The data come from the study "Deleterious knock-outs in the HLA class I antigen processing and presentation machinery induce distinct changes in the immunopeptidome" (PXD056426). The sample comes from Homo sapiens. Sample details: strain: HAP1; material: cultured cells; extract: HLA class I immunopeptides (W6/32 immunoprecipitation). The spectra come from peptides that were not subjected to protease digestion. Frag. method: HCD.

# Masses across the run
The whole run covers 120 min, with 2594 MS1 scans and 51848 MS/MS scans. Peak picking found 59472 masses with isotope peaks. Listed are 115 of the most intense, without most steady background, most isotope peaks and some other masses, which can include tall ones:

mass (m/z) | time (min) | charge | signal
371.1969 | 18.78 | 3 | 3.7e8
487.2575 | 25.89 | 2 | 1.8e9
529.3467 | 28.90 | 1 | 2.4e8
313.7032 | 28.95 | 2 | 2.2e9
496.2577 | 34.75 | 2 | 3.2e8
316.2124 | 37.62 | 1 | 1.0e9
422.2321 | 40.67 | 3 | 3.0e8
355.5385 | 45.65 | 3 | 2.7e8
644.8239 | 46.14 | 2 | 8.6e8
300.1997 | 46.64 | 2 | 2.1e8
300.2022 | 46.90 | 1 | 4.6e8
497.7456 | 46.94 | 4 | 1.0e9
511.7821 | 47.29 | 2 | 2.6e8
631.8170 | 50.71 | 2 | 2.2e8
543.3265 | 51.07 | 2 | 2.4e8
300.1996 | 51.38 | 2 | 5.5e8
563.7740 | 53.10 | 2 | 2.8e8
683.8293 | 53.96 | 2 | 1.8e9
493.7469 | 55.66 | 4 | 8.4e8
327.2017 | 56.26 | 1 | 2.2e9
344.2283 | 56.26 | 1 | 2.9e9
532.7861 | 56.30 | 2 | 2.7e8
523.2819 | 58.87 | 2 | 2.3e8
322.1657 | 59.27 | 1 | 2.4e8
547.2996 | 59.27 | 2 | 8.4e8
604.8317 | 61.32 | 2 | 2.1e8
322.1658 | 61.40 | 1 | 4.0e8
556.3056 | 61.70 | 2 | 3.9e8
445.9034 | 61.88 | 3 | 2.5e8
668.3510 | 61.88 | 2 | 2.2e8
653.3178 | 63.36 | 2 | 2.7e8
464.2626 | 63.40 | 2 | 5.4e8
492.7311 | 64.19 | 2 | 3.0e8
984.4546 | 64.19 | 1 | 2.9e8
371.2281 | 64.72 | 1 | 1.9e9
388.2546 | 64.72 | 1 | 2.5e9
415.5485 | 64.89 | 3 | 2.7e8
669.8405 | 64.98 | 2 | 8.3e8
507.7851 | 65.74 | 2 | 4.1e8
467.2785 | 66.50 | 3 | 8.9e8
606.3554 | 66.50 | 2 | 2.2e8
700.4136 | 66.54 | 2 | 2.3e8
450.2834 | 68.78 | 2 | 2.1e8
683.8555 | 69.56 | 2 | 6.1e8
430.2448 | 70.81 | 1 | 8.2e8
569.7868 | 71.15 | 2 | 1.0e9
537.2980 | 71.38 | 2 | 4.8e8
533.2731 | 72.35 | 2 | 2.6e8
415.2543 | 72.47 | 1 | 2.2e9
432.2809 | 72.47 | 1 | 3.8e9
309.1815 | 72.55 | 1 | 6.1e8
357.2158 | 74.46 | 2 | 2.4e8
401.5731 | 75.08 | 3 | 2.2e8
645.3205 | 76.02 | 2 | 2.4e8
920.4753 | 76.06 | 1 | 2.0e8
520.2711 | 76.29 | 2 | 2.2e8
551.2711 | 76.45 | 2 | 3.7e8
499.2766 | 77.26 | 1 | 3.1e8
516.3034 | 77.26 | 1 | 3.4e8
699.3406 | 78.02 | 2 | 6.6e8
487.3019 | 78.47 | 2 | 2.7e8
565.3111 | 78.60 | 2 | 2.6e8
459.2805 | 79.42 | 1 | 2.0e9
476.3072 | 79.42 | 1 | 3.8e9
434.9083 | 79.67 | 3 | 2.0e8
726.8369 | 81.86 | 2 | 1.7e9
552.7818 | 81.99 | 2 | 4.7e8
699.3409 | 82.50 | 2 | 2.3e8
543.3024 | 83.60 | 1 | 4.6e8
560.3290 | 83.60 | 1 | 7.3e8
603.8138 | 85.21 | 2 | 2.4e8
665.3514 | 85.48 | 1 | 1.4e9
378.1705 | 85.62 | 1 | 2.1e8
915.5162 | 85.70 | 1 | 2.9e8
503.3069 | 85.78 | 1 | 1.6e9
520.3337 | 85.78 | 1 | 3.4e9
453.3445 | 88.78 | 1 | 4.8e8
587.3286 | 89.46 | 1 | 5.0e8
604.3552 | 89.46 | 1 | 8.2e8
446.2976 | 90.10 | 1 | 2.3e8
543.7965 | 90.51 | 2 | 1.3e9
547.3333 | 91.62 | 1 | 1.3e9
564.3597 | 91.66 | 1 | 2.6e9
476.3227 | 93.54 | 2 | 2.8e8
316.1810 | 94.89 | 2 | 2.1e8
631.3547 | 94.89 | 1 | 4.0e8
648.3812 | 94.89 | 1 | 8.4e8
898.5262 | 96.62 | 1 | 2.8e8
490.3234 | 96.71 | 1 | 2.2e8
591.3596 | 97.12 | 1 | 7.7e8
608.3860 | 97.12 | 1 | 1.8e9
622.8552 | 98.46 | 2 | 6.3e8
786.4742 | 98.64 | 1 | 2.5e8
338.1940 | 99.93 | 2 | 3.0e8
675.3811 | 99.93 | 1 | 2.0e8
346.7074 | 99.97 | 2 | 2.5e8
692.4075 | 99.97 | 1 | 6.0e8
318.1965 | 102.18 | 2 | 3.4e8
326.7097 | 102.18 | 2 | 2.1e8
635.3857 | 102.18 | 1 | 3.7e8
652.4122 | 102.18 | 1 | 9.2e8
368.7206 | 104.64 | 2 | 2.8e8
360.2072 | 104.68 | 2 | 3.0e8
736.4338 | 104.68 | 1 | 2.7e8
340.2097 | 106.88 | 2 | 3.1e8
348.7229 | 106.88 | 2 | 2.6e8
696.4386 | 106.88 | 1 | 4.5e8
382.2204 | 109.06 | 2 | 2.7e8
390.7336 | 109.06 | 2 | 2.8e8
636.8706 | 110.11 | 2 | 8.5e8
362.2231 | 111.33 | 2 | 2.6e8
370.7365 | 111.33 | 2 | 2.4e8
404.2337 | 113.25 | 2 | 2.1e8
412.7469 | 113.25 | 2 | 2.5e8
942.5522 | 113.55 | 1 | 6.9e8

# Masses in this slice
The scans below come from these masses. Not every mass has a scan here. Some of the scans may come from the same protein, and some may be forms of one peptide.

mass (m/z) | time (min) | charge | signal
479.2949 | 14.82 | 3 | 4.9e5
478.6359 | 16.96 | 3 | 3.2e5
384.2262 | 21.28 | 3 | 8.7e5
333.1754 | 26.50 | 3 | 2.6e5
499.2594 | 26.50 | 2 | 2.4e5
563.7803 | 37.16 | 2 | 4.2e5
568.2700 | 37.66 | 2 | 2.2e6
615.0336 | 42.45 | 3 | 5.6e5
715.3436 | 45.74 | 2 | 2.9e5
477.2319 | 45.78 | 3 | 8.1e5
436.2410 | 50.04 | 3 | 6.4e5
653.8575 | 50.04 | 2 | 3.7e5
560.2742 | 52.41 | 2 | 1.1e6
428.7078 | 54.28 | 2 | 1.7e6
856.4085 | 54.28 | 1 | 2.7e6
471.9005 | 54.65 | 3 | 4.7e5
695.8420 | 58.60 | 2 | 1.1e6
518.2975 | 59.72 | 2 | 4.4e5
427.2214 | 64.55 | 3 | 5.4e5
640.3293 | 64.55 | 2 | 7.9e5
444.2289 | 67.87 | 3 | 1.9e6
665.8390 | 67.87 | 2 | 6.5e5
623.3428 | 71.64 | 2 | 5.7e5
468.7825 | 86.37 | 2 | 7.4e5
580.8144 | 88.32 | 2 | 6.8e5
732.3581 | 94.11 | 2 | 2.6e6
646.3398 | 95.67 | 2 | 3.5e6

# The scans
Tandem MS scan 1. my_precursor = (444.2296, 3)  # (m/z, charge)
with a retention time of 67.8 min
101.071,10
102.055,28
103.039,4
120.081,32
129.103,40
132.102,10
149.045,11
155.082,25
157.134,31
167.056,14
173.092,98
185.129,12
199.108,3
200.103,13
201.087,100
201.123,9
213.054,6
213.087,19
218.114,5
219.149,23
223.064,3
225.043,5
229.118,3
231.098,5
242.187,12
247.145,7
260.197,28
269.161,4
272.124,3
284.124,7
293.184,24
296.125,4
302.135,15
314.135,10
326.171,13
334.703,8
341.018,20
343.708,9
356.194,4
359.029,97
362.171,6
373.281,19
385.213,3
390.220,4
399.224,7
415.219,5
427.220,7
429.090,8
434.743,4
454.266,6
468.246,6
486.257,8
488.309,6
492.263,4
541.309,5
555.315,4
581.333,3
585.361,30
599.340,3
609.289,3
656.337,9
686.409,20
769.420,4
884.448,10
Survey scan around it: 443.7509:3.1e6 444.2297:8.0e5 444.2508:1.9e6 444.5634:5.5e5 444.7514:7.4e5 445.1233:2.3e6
Peaks accounted for: 102.055 [immonium E]; 120.081 [immonium F]; 132.102 [y(1)]; 173.092 [a(2)]; 201.087 [b(2)]; 269.161 [y(2)]; 356.194 [y(3)]; 362.171 [internal-FVD]; 385.213 [y(7)++]; 492.263 [y(9)++]; 541.309 [y(5)]; 656.337 [y(6)]; 769.420 [y(7)]; 884.448 [y(8)]
Match: AEFVDIDGKSHL (firm, 99%)

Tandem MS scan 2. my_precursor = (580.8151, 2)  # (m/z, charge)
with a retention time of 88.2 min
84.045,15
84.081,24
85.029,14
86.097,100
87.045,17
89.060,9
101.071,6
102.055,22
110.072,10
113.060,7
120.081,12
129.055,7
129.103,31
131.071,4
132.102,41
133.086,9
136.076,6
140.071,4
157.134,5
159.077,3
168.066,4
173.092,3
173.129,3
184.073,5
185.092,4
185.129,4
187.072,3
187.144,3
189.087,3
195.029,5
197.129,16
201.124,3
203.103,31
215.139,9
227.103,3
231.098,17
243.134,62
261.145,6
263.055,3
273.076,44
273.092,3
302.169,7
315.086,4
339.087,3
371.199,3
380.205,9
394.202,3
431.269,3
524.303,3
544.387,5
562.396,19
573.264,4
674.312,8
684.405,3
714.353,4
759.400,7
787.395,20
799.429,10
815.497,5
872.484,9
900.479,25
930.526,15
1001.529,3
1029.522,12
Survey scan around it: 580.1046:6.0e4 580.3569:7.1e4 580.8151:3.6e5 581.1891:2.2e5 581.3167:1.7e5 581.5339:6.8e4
Peaks accounted for: 84.045 [immonium E-H2O]; 86.097 [immonium L/I]; 102.055 [immonium E]; 132.102 [y(1)]; 159.077 [internal-DA-CO]; 187.072 [internal-DA]; 187.144 [internal-TI-CO]; 197.129 [internal-TI-H2O]; 203.103 [a(2)]; 215.139 [internal-TI]; 231.098 [b(2)]; 243.134 [y(2)-H2O]; 261.145 [y(2)]; 394.202 [b(7)++]; 573.264 [b(5)]; 674.312 [b(6)]; 759.400 [a(7)]; 787.395 [b(7)]; 815.497 [y(7)]; 872.484 [a(8)]; 900.479 [b(8)]; 930.526 [y(8)]; 1001.529 [a(9)]; 1029.522 [b(9)]
Match: TEDARTILEL (firm, 99%)

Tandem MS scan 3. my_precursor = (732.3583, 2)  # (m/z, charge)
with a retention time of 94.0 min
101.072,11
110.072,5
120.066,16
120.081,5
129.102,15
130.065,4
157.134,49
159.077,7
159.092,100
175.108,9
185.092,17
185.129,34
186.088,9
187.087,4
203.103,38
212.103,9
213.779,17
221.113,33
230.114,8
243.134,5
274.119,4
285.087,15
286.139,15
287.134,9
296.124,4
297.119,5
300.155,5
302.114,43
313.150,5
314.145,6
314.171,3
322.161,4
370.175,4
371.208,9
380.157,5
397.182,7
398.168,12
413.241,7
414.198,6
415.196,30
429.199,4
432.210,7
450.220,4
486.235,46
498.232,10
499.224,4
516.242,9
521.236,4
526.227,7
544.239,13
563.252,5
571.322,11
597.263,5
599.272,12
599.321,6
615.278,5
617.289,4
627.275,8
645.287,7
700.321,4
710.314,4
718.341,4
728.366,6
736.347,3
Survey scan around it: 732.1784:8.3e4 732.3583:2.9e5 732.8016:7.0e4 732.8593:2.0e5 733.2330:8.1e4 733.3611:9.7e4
Peaks accounted for: 101.072 [immonium Q]; 120.066 [y(1)]; 157.134 [a(2)]; 159.077 [internal-TG]; 159.092 [immonium W]; 185.129 [b(2)]; 186.088 [internal-GQ]; 203.103 [y(2)-H2O]; 212.103 [internal-QT-H2O]; 221.113 [y(2)]; 230.114 [internal-QT]; 243.134 [internal-IE]; 274.119 [internal-WD-CO]; 287.134 [internal-TGQ]; 302.114 [internal-WD]; 314.145 [internal-GQQ]; 322.161 [y(3)]; 371.208 [b(3)]; 415.196 [internal-LWD]; 432.210 [y(4)-H2O]; 450.220 [y(4)]; 486.235 [b(4)]; 544.239 [internal-WDIE]; 571.322 [a(5)]; 599.321 [b(5)]; 617.289 [y(6)-H2O]; 718.341 [y(7)-H2O]; 728.366 [b(6)]; 736.347 [y(7)]
Match: ALWDIETGQQTTT (firm, 99%)

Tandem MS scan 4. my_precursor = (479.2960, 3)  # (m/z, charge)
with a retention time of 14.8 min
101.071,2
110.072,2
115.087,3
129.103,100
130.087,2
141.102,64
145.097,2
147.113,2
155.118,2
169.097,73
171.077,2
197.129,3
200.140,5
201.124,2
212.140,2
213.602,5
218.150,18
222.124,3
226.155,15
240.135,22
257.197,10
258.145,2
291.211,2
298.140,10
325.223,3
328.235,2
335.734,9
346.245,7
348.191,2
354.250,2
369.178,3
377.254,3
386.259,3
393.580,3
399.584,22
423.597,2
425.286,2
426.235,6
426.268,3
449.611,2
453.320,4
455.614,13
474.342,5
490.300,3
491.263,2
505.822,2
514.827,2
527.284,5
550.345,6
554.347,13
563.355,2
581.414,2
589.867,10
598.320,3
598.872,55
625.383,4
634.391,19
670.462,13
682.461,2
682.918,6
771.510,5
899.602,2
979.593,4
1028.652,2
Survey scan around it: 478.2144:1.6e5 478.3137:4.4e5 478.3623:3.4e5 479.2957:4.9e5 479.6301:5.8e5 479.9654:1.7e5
Peaks accounted for: 141.102 [a(2)]; 169.097 [b(2)]; 197.129 [internal-PV]; 200.140 [y(2)-H2O]; 201.124 [y(2)-NH3]; 212.140 [a(3)]; 218.150 [y(2)]; 222.124 [b(3)-H2O]; 240.135 [b(3)]; 257.197 [internal-KK]; 258.145 [internal-EK]; 298.140 [internal-PAE]; 325.223 [internal-PVK]; 328.235 [y(3)-H2O]; 335.734 [y(6)++]; 346.245 [y(3)]; 369.178 [internal-APAE]; 377.254 [y(7)-H2O++]; 386.259 [y(7)++]; 399.584 [y(11)+++]; 426.235 [internal-PAEK]; 453.320 [internal-PVKK]; 455.614 [y(13)+++]; 474.342 [y(4)]; 505.822 [y(9)-H2O++]; 514.827 [y(9)++]; 527.284 [internal-PAEKT]; 550.345 [y(10)++]; 581.414 [internal-PVKKK]; 589.867 [y(11)-H2O++]; 598.872 [y(11)++]; 625.383 [y(12)-H2O++]; 634.391 [y(12)++]; 670.462 [y(6)]; 682.918 [y(13)++]; 771.510 [y(7)]; 899.602 [y(8)]; 1028.652 [y(9)]
Match: APAPAEKTPVKKKA (firm, 99%)

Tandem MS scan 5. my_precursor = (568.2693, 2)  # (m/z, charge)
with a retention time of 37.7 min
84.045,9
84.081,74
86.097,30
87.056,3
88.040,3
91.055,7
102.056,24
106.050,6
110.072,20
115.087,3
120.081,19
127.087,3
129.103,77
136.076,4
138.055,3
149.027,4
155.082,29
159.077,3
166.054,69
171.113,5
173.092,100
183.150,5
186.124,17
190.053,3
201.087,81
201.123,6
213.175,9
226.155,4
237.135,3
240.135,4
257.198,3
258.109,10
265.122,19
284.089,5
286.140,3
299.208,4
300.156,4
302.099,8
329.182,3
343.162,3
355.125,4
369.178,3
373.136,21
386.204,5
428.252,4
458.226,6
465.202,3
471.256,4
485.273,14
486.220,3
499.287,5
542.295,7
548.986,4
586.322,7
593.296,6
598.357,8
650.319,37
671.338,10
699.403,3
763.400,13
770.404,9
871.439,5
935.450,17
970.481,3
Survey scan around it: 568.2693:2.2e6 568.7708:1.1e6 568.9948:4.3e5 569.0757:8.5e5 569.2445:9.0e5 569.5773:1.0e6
Peaks accounted for: 84.045 [immonium E-H2O]; 84.081 [immonium K-NH3]; 86.097 [immonium L/I]; 88.040 [immonium D]; 102.056 [immonium E]; 166.054 [y(1)]; 171.113 [internal-IG]; 173.092 [a(2)]; 186.124 [internal-GK]; 201.087 [b(2)]; 201.123 [y(2)-CH4SO]; 258.109 [b(3)]; 265.122 [y(2)]; 284.089 [internal-EGD-H2O]; 286.140 [internal-GDI]; 299.208 [internal-IGK]; 300.156 [internal-AEV]; 302.099 [internal-EGD]; 329.182 [internal-KAE]; 343.162 [internal-GDIG]; 355.125 [b(4)-H2O]; 373.136 [b(4)]; 386.204 [internal-GKAE]; 428.252 [internal-KAEV]; 458.226 [a(5)]; 465.202 [y(4)]; 486.220 [b(5)]; 586.322 [y(6)-CH4SO]; 593.296 [y(5)]; 650.319 [y(6)]; 671.338 [b(7)]; 699.403 [y(7)-CH4SO]; 763.400 [y(7)]; 935.450 [y(9)]; 970.481 [b(10)]
Match: AEGDIGKAEVM(ox) (firm, 99%)

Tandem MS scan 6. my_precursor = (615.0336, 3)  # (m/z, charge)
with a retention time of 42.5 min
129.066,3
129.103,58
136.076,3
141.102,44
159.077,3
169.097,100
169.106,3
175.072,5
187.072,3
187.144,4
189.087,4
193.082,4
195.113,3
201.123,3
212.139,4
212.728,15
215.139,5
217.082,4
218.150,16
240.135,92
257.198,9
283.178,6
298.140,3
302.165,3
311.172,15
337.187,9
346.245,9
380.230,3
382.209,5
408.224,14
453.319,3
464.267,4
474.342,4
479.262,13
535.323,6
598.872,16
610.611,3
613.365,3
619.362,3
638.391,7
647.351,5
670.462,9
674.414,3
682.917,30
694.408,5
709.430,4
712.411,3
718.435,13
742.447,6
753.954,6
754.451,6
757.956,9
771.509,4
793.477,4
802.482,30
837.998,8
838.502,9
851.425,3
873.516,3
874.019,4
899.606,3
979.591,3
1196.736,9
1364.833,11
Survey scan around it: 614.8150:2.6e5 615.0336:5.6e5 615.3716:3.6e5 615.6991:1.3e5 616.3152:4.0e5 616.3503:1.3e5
Relative to scan 4, this peptide measures about 407.21 Da heavier. The peaks in common include scan 4's y(2), y(3), y(4), y(6), y(7), y(8), y(11)++ and y(13)++. Moved by the same mass, divided by the ion's charge: that scan's b(3) to 647.351 (b(8) here), y(9)++ to 718.435 (y(14)++ here), y(10)++ to 753.954 (y(15)++ here), y(11)+++ to 535.323 (y(16)+++ here), y(12)++ to 837.998 (y(17)++ here).
Peaks accounted for: 141.102 [a(2)]; 169.097 [b(2)]; 201.123 [y(2)-NH3]; 212.139 [a(3)]; 218.150 [y(2)]; 240.135 [b(3)]; 257.198 [internal-KK]; 298.140 [internal-PAE]; 311.172 [internal-AAPA]; 337.187 [b(4)]; 346.245 [y(3)]; 380.230 [a(5)]; 408.224 [b(5)]; 453.319 [internal-PVKK]; 474.342 [y(4)]; 479.262 [b(6)]; 535.323 [y(16)+++]; 598.872 [y(11)++]; 647.351 [b(8)]; 670.462 [y(6)]; 682.917 [y(13)++]; 709.430 [y(14)-H2O++]; 718.435 [y(14)++]; 753.954 [y(15)++]; 754.451 [y(15)++ iso1]; 771.509 [y(7)]; 793.477 [y(16)-H2O++]; 802.482 [y(16)++]; 837.998 [y(17)++]; 838.502 [y(17)++ iso1]; 873.516 [y(18)++]; 874.019 [y(18)++ iso1]; 899.606 [y(8)]; 1196.736 [y(11)]; 1364.833 [y(13)]
Match: PAAPAAPAPAEKTPVKKKA (firm, 99%)

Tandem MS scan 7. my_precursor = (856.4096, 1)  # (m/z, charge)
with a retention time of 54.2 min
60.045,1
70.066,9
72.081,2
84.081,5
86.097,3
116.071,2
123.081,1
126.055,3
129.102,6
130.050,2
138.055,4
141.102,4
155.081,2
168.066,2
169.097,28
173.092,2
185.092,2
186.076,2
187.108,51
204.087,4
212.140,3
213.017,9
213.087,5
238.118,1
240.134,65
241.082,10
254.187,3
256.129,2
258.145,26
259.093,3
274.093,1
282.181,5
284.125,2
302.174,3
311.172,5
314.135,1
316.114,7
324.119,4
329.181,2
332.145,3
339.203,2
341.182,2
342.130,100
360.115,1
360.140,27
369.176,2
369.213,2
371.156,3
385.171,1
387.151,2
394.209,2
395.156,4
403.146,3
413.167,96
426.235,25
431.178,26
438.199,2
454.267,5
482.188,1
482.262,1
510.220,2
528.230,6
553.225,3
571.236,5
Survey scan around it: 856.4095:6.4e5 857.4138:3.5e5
Peaks accounted for: 60.045 [immonium S]; 70.066 [immonium P]; 130.050 [b(1)]; 155.081 [internal-TA-H2O]; 169.097 [y(2)-H2O]; 173.092 [internal-TA]; 187.108 [y(2)]; 240.134 [y(3)-H2O]; 258.145 [y(3)]; 259.093 [b(2)]; 311.172 [y(4)-H2O]; 329.181 [y(4)]; 332.145 [a(3)]; 341.182 [internal-TAPA]; 360.140 [b(3)]; 413.167 [b(4)-H2O]; 426.235 [y(5)]; 431.178 [b(4)]; 510.220 [b(5)-H2O]; 528.230 [b(5)]
Match: (ac)-SETAPAAPA (firm, 99%)

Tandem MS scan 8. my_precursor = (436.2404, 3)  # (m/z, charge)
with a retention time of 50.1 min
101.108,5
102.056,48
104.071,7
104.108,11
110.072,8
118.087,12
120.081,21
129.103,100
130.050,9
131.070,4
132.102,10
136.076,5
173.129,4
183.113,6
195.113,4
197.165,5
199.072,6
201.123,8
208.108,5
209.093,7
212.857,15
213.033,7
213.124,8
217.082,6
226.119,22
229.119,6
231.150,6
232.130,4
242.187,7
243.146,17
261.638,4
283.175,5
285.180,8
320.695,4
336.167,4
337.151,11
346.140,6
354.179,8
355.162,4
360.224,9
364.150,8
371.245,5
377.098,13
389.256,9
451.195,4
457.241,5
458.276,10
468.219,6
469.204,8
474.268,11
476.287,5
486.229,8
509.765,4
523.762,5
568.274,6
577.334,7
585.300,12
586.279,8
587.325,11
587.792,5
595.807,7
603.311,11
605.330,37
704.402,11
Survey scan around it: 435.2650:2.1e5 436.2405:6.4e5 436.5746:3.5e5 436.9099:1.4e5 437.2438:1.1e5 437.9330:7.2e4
Peaks accounted for: 101.108 [a(1)]; 102.056 [immonium E]; 118.087 [y(1)]; 120.081 [immonium F]; 232.130 [y(2)]; 242.187 [b(2)]; 346.140 [internal-FSE-H2O]; 360.224 [y(3)]; 364.150 [internal-FSE]; 371.245 [b(3)-H2O]; 389.256 [b(3)]; 457.241 [y(4)-NH3]; 458.276 [b(4)-H2O]; 474.268 [y(4)]; 476.287 [b(4)]; 486.229 [internal-ENKN]; 577.334 [a(5)]; 585.300 [y(5)-H2O]; 586.279 [y(5)-NH3]; 587.325 [b(5)-H2O]; 603.311 [y(5)]; 605.330 [b(5)]; 704.402 [b(6)]
Match: KLFSEVENKNV (firm, 99%)

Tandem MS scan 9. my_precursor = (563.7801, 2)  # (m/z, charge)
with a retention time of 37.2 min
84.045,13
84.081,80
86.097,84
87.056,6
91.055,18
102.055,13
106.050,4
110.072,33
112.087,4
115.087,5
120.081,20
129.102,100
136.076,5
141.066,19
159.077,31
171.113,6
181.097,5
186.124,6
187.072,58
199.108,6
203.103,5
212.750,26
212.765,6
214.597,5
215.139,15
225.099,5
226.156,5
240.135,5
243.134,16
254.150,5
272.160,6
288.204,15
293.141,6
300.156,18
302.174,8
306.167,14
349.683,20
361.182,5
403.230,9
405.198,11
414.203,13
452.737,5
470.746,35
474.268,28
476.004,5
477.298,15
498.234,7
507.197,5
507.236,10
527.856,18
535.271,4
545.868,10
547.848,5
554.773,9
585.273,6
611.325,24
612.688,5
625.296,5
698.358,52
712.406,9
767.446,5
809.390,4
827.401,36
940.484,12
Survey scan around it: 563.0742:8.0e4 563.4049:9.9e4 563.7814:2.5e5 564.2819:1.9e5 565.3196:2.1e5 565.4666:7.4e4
Peaks accounted for: 84.045 [immonium E-H2O]; 86.097 [immonium L/I]; 102.055 [immonium E]; 110.072 [immonium H]; 112.087 [immonium R-NH3]; 159.077 [a(2)]; 187.072 [b(2)]; 215.139 [internal-EL-CO]; 225.099 [internal-SH]; 243.134 [internal-EL]; 272.160 [a(3)]; 288.204 [y(2)]; 300.156 [b(3)]; 306.167 [y(5)++]; 349.683 [y(6)++]; 403.230 [y(3)]; 405.198 [y(7)-H2O++]; 414.203 [y(7)++]; 470.746 [y(8)++]; 474.268 [y(4)]; 498.234 [b(9)++]; 535.271 [y(9)++]; 554.773 [p-H2O++]; 611.325 [y(5)]; 698.358 [y(6)]; 809.390 [y(7)-H2O]; 827.401 [y(7)]; 940.484 [y(8)]
Match: GELESHADRL (firm, 99%)

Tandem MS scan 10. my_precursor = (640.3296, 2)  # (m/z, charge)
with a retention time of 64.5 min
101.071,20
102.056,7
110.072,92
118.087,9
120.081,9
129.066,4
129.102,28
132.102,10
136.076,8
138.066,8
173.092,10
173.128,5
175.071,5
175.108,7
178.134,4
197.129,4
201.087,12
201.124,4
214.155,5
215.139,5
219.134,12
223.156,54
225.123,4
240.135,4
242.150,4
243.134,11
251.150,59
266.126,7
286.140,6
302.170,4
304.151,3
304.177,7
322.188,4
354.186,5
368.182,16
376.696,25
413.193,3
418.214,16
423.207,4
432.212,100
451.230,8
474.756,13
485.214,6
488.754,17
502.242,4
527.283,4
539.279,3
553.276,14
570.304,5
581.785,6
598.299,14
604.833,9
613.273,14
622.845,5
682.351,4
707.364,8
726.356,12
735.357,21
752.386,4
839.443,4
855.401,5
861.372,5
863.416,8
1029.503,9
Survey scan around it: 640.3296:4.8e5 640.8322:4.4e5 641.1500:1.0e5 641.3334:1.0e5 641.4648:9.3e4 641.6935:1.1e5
Peaks accounted for: 101.071 [immonium Q]; 102.056 [immonium E]; 110.072 [immonium H]; 118.087 [y(1)]; 120.081 [immonium F]; 173.092 [internal-AE-CO]; 175.108 [y(2)]; 201.087 [internal-AE]; 214.155 [internal-QI-CO]; 215.139 [internal-IE-CO]; 223.156 [a(2)]; 225.123 [internal-IE-H2O]; 242.150 [internal-QI]; 243.134 [internal-IE]; 251.150 [b(2)]; 266.126 [internal-HQ]; 286.140 [y(3)-H2O]; 304.151 [y(3)]; 304.177 [b(3)-H2O]; 322.188 [b(3)]; 368.182 [b(6)++]; 413.193 [internal-FHQ]; 423.207 [b(7)-H2O++]; 432.212 [b(7)++]; 451.230 [b(4)]; 485.214 [internal-AEFH]; 488.754 [b(8)++]; 527.283 [y(5)-H2O]; 553.276 [b(9)++]; 570.304 [a(5)]; 581.785 [b(10)++]; 598.299 [b(5)]; 682.351 [y(6)]; 707.364 [a(6)]; 735.357 [b(6)]; 863.416 [b(7)]; 1029.503 [y(9)]
Match: HLAEFHQIEGV (firm, 99%)

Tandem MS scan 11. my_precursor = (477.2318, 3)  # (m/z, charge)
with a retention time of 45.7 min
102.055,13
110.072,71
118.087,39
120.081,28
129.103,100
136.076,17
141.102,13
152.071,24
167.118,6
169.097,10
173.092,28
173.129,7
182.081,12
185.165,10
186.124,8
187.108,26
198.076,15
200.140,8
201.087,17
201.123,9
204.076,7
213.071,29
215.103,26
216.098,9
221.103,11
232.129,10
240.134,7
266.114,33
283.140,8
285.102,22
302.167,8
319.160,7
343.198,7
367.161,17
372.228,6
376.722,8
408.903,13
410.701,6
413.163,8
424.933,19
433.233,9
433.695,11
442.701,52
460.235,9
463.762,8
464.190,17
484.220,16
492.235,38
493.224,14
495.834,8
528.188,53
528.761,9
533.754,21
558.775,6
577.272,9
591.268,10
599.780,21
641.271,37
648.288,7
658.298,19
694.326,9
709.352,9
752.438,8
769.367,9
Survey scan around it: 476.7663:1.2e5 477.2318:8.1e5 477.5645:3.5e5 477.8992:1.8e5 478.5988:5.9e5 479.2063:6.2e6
Peaks accounted for: 110.072 [immonium H]; 118.087 [y(1)]; 198.076 [b(3)-H2O++]; 215.103 [y(2)-NH3]; 221.103 [b(2)-CH4SO]; 232.129 [y(2)]; 285.102 [b(2)]; 343.198 [internal-KDV]; 413.163 [b(3)]; 433.695 [b(7)-H2O++]; 442.701 [b(7)++]; 464.190 [b(4)-CH4SO]; 492.235 [b(8)++]; 528.188 [b(4)]; 533.754 [b(9)-H2O++]; 577.272 [b(5)-CH4SO]; 591.268 [b(10)-NH3++]; 599.780 [b(10)++]; 641.271 [b(5)]; 648.288 [b(11)-NH3++]; 769.367 [b(6)]
Match: HM(ox)QDLKDVTNNV (firm, 99%)

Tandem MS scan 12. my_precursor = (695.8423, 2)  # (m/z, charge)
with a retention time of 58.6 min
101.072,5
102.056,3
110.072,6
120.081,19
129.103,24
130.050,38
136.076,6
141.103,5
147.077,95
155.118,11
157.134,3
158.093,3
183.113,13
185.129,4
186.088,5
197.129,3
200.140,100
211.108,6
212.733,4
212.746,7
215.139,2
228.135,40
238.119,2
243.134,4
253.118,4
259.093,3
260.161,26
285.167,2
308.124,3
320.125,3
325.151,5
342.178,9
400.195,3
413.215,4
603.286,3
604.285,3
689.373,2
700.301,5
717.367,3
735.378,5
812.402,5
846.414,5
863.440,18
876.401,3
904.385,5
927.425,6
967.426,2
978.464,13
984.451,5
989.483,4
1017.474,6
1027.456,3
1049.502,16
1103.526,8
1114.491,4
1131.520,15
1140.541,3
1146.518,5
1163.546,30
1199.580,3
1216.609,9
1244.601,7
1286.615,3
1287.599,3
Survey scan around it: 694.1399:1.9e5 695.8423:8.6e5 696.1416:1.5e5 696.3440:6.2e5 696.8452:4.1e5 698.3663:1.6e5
Peaks accounted for: -
Match: no confident match

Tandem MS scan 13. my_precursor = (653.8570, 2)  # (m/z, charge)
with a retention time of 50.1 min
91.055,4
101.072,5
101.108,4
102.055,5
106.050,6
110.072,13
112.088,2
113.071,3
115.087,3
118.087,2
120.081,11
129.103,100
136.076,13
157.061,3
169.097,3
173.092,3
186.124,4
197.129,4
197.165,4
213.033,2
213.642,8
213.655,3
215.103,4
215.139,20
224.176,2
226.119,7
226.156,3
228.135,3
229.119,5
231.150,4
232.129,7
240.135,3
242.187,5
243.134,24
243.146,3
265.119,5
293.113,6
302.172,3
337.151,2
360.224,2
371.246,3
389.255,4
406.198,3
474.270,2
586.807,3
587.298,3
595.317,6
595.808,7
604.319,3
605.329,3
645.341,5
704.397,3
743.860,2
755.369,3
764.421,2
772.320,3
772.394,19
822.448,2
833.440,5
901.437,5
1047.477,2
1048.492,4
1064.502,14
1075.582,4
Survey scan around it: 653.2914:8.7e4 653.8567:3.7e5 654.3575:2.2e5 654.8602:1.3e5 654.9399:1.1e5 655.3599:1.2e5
The same neutral mass as scan 8, at another charge and at about the same time. Shared peaks include scan 8's b(2), b(3), b(5), b(6), y(1), y(2), y(3) and y(4).
Peaks accounted for: 101.108 [a(1)]; 102.055 [immonium E]; 118.087 [y(1)]; 120.081 [immonium F]; 215.103 [y(2)-NH3]; 224.176 [b(2)-H2O]; 232.129 [y(2)]; 242.187 [b(2)]; 360.224 [y(3)]; 371.246 [b(3)-H2O]; 389.255 [b(3)]; 474.270 [y(4)]; 586.807 [b(10)-NH3++]; 595.317 [b(10)++]; 605.329 [b(5)]; 645.341 [p-NH3++]; 704.397 [b(6)]; 833.440 [b(7)]; 901.437 [y(8)-NH3]; 1048.492 [y(9)-NH3]; 1075.582 [b(9)]
Match: KLFSEVENKNV (firm, 99%)

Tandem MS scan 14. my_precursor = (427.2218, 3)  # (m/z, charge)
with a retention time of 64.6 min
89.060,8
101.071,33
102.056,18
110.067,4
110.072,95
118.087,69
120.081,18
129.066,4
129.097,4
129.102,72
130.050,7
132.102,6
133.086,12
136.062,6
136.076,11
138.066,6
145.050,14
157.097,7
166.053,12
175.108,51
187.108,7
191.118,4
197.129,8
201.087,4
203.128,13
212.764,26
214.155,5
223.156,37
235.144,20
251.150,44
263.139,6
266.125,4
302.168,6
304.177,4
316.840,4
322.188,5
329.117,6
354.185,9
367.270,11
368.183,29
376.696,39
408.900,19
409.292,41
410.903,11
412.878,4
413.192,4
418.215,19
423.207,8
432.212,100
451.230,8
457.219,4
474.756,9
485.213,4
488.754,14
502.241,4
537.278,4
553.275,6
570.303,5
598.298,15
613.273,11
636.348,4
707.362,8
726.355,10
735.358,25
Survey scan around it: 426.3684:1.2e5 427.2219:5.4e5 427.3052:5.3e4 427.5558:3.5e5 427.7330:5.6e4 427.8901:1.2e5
The same neutral mass as scan 10, at another charge and at about the same time. The peaks in common include scan 10's b(5), b(6), b(6)++, b(7)++, b(8)++, b(9)++, y(1) and y(2).
Peaks accounted for: 101.071 [immonium Q]; 102.056 [immonium E]; 110.072 [immonium H]; 118.087 [y(1)]; 120.081 [immonium F]; 157.097 [y(2)-H2O]; 175.108 [y(2)]; 201.087 [internal-AE]; 223.156 [a(2)]; 251.150 [b(2)]; 266.125 [internal-HQ]; 304.177 [b(3)-H2O]; 322.188 [b(3)]; 368.183 [b(6)++]; 413.192 [internal-FHQ]; 423.207 [b(7)-H2O++]; 432.212 [b(7)++]; 451.230 [b(4)]; 485.213 [internal-AEFH]; 488.754 [b(8)++]; 553.275 [b(9)++]; 570.303 [a(5)]; 598.298 [b(5)]; 707.362 [a(6)]; 735.358 [b(6)]
Match: HLAEFHQIEGV (firm, 99%)

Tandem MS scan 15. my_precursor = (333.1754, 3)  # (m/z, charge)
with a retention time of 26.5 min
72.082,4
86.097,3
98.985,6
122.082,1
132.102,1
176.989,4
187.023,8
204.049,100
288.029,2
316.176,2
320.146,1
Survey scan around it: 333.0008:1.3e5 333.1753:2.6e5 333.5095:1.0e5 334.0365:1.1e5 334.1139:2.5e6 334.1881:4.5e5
Peaks accounted for: 72.082 [immonium V]; 86.097 [immonium L/I]; 132.102 [y(1)]; 320.146 [b(5)++]
Match: REHTDQVL (good, 90%)

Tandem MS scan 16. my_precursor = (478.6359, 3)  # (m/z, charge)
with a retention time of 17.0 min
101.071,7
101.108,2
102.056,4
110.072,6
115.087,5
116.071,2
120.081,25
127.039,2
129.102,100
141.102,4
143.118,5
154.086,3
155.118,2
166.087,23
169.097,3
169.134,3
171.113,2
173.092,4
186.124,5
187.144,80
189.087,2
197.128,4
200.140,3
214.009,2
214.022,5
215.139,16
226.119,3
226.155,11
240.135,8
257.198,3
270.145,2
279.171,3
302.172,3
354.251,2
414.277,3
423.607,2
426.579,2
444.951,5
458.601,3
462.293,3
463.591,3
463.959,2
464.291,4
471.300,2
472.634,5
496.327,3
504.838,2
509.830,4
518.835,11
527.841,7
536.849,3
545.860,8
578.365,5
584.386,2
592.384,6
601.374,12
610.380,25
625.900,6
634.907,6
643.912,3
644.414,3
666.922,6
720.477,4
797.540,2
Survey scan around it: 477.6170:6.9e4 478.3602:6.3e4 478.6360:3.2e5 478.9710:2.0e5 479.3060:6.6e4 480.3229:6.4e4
Peaks accounted for: 101.108 [immonium K]; 102.056 [immonium E]; 120.081 [immonium F]; 166.087 [y(1)]; 186.124 [internal-KG]; 187.144 [a(2)]; 197.128 [b(2)-H2O]; 215.139 [b(2)]; 257.198 [internal-KK]; 279.171 [y(2)]; 444.951 [y(11)+++]; 464.291 [y(4)]; 472.634 [p-H2O+++]; 545.860 [y(9)++]; 578.365 [b(10)++]; 592.384 [y(5)]; 601.374 [y(10)-H2O++]; 610.380 [y(10)++]; 625.900 [b(11)-H2O++]; 634.907 [b(11)++]; 666.922 [y(11)++]; 720.477 [y(6)]
Match: TLEKNKKKGKIF (firm, 99%)

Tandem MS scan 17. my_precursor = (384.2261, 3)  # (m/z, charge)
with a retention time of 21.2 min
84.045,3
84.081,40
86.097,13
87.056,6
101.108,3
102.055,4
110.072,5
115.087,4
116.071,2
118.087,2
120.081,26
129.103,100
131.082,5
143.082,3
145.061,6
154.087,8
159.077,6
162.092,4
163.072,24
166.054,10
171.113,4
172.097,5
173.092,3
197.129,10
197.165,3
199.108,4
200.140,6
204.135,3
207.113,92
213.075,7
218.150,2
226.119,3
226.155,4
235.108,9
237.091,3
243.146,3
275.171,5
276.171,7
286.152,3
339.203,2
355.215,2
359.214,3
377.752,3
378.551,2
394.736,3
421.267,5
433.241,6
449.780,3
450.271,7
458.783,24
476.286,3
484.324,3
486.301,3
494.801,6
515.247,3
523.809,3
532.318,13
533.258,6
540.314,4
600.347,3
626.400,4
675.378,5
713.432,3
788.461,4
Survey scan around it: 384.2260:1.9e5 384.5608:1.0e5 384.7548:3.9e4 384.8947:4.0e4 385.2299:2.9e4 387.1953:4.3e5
Peaks accounted for: 84.081 [immonium K-NH3]; 86.097 [immonium L/I]; 87.056 [immonium N]; 101.108 [immonium K]; 115.087 [internal-AA-CO]; 120.081 [immonium F]; 131.082 [internal-AS-CO]; 143.082 [internal-AA]; 145.061 [y(2)-H2O]; 159.077 [internal-AS]; 163.072 [y(2)]; 200.140 [internal-KA]; 207.113 [a(2)]; 235.108 [b(2)]; 243.146 [internal-NK]; 276.171 [internal-FK]; 355.215 [y(10)+++]; 378.551 [p-NH3+++]; 394.736 [y(8)++]; 433.241 [y(5)]; 449.780 [y(9)-H2O++]; 458.783 [y(9)++]; 476.286 [b(4)]; 484.324 [internal-KLNK]; 494.801 [b(9)++]; 523.809 [y(10)-NH3++]; 532.318 [y(10)++]; 675.378 [y(7)]; 788.461 [y(8)]
Match: SFKLNKKAASG (good, 95%)

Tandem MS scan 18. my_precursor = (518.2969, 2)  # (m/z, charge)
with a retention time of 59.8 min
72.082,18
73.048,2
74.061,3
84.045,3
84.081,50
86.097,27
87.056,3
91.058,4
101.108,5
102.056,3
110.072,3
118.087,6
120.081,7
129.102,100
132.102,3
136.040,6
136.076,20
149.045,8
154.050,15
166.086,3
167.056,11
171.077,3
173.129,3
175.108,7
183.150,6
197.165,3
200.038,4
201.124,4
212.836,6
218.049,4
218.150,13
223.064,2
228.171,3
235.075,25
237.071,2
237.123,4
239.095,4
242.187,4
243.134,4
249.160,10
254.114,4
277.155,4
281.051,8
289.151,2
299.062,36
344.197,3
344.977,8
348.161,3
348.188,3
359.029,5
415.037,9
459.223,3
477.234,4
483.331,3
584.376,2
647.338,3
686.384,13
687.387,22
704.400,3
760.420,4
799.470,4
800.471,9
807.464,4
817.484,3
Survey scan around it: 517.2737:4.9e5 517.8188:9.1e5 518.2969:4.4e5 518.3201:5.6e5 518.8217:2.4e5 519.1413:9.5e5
Peaks accounted for: 72.082 [immonium V]; 74.061 [immonium T]; 84.081 [immonium K-NH3]; 86.097 [immonium L/I]; 87.056 [immonium N]; 101.108 [a(1)]; 118.087 [y(1)]; 136.076 [immonium Y]; 175.108 [y(2)]; 242.187 [b(2)]; 289.151 [y(3)]; 483.331 [b(5)]; 584.376 [b(6)]
Match: KLAAVTYNGV (firm, 99%)

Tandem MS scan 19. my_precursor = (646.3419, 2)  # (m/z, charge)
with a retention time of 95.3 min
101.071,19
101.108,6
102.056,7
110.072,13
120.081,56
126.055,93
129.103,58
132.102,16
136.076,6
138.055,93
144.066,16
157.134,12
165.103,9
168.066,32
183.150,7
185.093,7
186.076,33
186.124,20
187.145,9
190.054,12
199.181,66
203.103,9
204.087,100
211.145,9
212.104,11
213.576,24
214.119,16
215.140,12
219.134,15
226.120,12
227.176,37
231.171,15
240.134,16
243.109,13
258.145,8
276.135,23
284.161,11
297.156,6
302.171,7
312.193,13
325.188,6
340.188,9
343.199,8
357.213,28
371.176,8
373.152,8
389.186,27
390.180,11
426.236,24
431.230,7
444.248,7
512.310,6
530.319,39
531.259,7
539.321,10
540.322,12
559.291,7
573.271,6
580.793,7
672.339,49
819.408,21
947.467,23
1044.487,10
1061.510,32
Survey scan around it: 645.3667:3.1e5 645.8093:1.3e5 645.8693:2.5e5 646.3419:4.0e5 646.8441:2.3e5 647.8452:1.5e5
Peaks accounted for: 101.071 [immonium Q]; 101.108 [a(1)]; 102.056 [immonium E]; 120.081 [immonium F]; 132.102 [y(1)]; 231.171 [y(2)]; 240.134 [b(2)-H2O]; 258.145 [b(2)]; 284.161 [internal-PSV]; 371.176 [b(3)-H2O]; 389.186 [b(3)]; 390.180 [internal-FQN]; 431.230 [internal-PSVF]; 531.259 [b(9)++]; 559.291 [internal-PSVFQ]; 573.271 [b(5)]; 580.793 [b(10)++]; 672.339 [b(6)]; 819.408 [b(7)]; 947.467 [b(8)]; 1044.487 [b(9)-NH3]; 1061.510 [b(9)]
Match: KEMPSVFQNVL (firm, 99%)

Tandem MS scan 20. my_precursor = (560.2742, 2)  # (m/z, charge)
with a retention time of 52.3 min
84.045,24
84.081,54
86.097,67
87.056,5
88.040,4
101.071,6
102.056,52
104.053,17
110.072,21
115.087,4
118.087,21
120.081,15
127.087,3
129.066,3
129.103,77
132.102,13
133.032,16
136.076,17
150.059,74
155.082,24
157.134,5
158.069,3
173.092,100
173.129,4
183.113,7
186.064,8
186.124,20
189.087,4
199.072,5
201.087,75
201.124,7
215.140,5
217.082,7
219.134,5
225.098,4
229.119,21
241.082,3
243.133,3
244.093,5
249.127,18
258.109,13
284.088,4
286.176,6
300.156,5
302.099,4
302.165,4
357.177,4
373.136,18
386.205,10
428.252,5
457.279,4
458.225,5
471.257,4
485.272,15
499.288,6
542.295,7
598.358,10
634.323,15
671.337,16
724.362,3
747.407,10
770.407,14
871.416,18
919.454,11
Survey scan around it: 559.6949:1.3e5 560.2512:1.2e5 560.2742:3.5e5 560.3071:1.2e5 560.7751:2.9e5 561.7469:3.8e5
Relative to scan 5, this peptide measures about 15.99 Da lighter. Shared peaks include scan 5's b(2), b(3), b(4) and b(7). Moved by the same mass: that scan's y(1) to 150.059, y(2) to 249.127, y(6) to 634.323, y(7) to 747.407, y(9) to 919.454.
Peaks accounted for: 84.045 [immonium E-H2O]; 84.081 [immonium K-NH3]; 86.097 [immonium L/I]; 88.040 [immonium D]; 102.056 [immonium E]; 104.053 [immonium M]; 150.059 [y(1)]; 173.092 [a(2)]; 186.124 [internal-GK]; 201.087 [b(2)]; 201.124 [internal-DI-CO]; 229.119 [internal-DI]; 249.127 [y(2)]; 258.109 [b(3)]; 284.088 [internal-EGD-H2O]; 300.156 [internal-AEV]; 302.099 [internal-EGD]; 373.136 [b(4)]; 386.205 [internal-GKAE]; 428.252 [internal-KAEV]; 634.323 [y(6)]; 671.337 [b(7)]; 724.362 [b(8)-H2O]; 747.407 [y(7)]; 871.416 [b(9)]; 919.454 [y(9)]
Match: AEGDIGKAEVM (firm, 99%)

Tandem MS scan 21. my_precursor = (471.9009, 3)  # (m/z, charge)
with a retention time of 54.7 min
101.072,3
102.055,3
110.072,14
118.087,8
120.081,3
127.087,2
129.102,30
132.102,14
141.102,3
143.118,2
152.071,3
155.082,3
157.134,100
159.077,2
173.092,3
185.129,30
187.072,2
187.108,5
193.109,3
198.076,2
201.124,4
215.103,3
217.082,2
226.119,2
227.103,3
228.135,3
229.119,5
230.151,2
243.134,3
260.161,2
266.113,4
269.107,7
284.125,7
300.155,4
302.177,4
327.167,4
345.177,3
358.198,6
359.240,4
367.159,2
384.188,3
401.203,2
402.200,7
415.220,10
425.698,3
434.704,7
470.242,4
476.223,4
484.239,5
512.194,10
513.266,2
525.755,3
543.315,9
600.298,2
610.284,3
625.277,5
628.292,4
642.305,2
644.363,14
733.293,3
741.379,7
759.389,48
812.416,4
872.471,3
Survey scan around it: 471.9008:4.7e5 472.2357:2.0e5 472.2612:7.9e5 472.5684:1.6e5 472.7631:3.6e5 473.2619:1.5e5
Against scan 11, this peptide measures about 15.99 Da lighter. The peaks in common include that scan's y(1). Moved by the same mass, divided by the ion's charge: scan 11's b(2) to 269.107, b(4) to 512.194, b(5) to 625.277, b(7)++ to 434.704, b(8)++ to 484.239.
Peaks accounted for: 101.072 [immonium Q]; 110.072 [immonium H]; 118.087 [y(1)]; 215.103 [y(2)-NH3]; 269.107 [b(2)]; 425.698 [b(7)-H2O++]; 434.704 [b(7)++]; 484.239 [b(8)++]; 512.194 [b(4)]; 525.755 [b(9)-H2O++]; 625.277 [b(5)]
Match: HMQDLKDVTNNV (good, 90%)

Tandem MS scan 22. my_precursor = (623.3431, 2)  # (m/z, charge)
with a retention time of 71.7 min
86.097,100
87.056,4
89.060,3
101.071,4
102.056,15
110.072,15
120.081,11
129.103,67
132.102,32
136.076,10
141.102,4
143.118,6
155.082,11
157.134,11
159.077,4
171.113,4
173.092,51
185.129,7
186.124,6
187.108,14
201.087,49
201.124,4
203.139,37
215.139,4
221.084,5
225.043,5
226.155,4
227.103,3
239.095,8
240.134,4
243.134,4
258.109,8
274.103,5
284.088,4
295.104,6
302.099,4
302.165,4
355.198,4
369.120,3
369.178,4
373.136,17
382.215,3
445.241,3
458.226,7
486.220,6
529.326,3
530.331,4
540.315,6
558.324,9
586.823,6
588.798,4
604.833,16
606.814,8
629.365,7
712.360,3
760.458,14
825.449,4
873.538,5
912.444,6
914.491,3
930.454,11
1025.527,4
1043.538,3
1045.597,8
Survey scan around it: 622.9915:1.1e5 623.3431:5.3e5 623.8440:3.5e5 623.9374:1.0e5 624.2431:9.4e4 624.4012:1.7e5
Peaks accounted for: 86.097 [immonium L/I]; 102.056 [immonium E]; 132.102 [y(1)]; 143.118 [internal-IG-CO]; 159.077 [internal-TG]; 171.113 [internal-IG]; 173.092 [a(2)]; 185.129 [y(2)-H2O]; 186.124 [internal-GK]; 201.087 [b(2)]; 203.139 [y(2)]; 215.139 [internal-TI]; 258.109 [b(3)]; 284.088 [internal-EGD-H2O]; 302.099 [internal-EGD]; 373.136 [b(4)]; 458.226 [a(5)]; 486.220 [b(5)]; 760.458 [y(8)]; 873.538 [y(9)]; 912.444 [b(10)-H2O]; 930.454 [b(10)]; 1025.527 [b(11)-H2O]; 1043.538 [b(11)]; 1045.597 [y(11)]
Match: AEGDIGKTGTIAL (firm, 99%)

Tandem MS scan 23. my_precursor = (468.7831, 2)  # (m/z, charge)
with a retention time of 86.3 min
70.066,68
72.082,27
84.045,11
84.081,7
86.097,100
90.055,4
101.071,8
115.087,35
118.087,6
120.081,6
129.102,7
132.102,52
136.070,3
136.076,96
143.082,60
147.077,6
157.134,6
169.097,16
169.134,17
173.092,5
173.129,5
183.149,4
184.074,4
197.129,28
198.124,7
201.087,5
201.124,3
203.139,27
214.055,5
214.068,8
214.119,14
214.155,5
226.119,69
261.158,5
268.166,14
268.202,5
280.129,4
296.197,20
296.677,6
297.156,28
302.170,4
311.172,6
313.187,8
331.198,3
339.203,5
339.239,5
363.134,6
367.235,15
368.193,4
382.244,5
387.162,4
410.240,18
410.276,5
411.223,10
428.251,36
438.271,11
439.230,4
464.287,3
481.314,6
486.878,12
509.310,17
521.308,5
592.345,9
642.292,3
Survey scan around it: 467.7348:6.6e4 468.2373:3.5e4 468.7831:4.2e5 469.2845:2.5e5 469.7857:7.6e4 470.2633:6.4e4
Peaks accounted for: 70.066 [immonium P]; 72.082 [immonium V]; 84.045 [immonium Q-NH3]; 86.097 [immonium L/I]; 101.071 [immonium Q]; 115.087 [a(2)]; 132.102 [y(1)]; 143.082 [b(2)]; 169.097 [internal-AP]; 169.134 [internal-PV-CO]; 197.129 [internal-PV]; 198.124 [internal-PQ-CO]; 203.139 [y(2)]; 214.119 [b(3)]; 226.119 [internal-PQ]; 268.166 [internal-APV]; 296.197 [internal-PVV]; 297.156 [internal-PQA]; 311.172 [b(4)]; 313.187 [y(3)-H2O]; 331.198 [y(3)]; 339.203 [internal-AAPV]; 367.235 [internal-APVV]; 382.244 [a(5)]; 410.240 [b(5)]; 411.223 [y(4)-NH3]; 428.251 [y(4)]; 481.314 [a(6)]; 509.310 [b(6)]; 521.308 [internal-PVVPQ]; 592.345 [internal-PVVPQA]
Match: AAAPVVPQAL (firm, 99%)

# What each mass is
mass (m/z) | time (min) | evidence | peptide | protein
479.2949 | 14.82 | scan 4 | APAPAEKTPVKKKA | H1-4
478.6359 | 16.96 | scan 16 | TLEKNKKKGKIF | SEPTIN7
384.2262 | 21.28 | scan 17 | SFKLNKKAASG | H1-4 (or a close relative)
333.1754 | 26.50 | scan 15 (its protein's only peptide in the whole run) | REHTDQVL | FBXW5 (rests on one peptide)
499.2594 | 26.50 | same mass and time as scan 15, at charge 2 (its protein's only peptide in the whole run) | REHTDQVL | FBXW5 (rests on one peptide)
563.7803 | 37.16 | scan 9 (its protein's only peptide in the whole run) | GELESHADRL | CEP68 (rests on one peptide)
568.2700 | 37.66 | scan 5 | AEGDIGKAEVM(ox) | CRYBG3
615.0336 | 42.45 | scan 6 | PAAPAAPAPAEKTPVKKKA | H1-4
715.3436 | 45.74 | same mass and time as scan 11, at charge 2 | HM(ox)QDLKDVTNNV | SEPTIN7
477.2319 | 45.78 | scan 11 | HM(ox)QDLKDVTNNV | SEPTIN7
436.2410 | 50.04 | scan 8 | KLFSEVENKNV | IDE
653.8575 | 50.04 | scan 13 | KLFSEVENKNV | IDE
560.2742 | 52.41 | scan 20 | AEGDIGKAEVM | CRYBG3
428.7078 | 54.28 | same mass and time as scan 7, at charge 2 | (ac)-SETAPAAPA | H1-4 (or a close relative)
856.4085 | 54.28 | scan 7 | (ac)-SETAPAAPA | H1-4 (or a close relative)
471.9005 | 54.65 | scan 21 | HMQDLKDVTNNV | SEPTIN7
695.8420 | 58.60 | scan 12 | unassigned | -
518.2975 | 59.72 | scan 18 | KLAAVTYNGV | SEPTIN7
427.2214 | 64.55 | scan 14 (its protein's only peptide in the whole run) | HLAEFHQIEGV | FARSA (rests on one peptide)
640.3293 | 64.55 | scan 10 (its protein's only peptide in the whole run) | HLAEFHQIEGV | FARSA (rests on one peptide)
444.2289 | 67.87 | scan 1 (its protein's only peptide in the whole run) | AEFVDIDGKSHL | LGI2 (rests on one peptide)
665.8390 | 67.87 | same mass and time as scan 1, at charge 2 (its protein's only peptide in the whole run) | AEFVDIDGKSHL | LGI2 (rests on one peptide)
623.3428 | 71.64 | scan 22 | AEGDIGKTGTIAL | CRYBG3
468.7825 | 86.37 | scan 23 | AAAPVVPQAL | PCMT1
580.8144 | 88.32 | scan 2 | TEDARTILEL | REXO5
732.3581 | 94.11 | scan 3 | ALWDIETGQQTTT | GNB1
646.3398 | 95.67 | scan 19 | KEMPSVFQNVL | ZNF217

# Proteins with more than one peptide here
- Scans 4, 6, 7 and 17: 4 peptides of Histone H1.4 (H1-4, P10412). These scans cover residues 2-24 and 104-114 of its 219 residues. 2 of the peptides could also come from a close relative.
- Scans 5, 20 and 22: 2 peptides of Very large A-kinase anchor protein (CRYBG3, Q68DQ2). These scans cover residues 1675-1687 and 1722-1732 of its 2970 residues.
- Scans 11, 16, 18 and 21: 3 peptides of Septin-7 (SEPTIN7, Q16181). These scans cover residues 293-304, 313-322 and 426-437 of its 437 residues.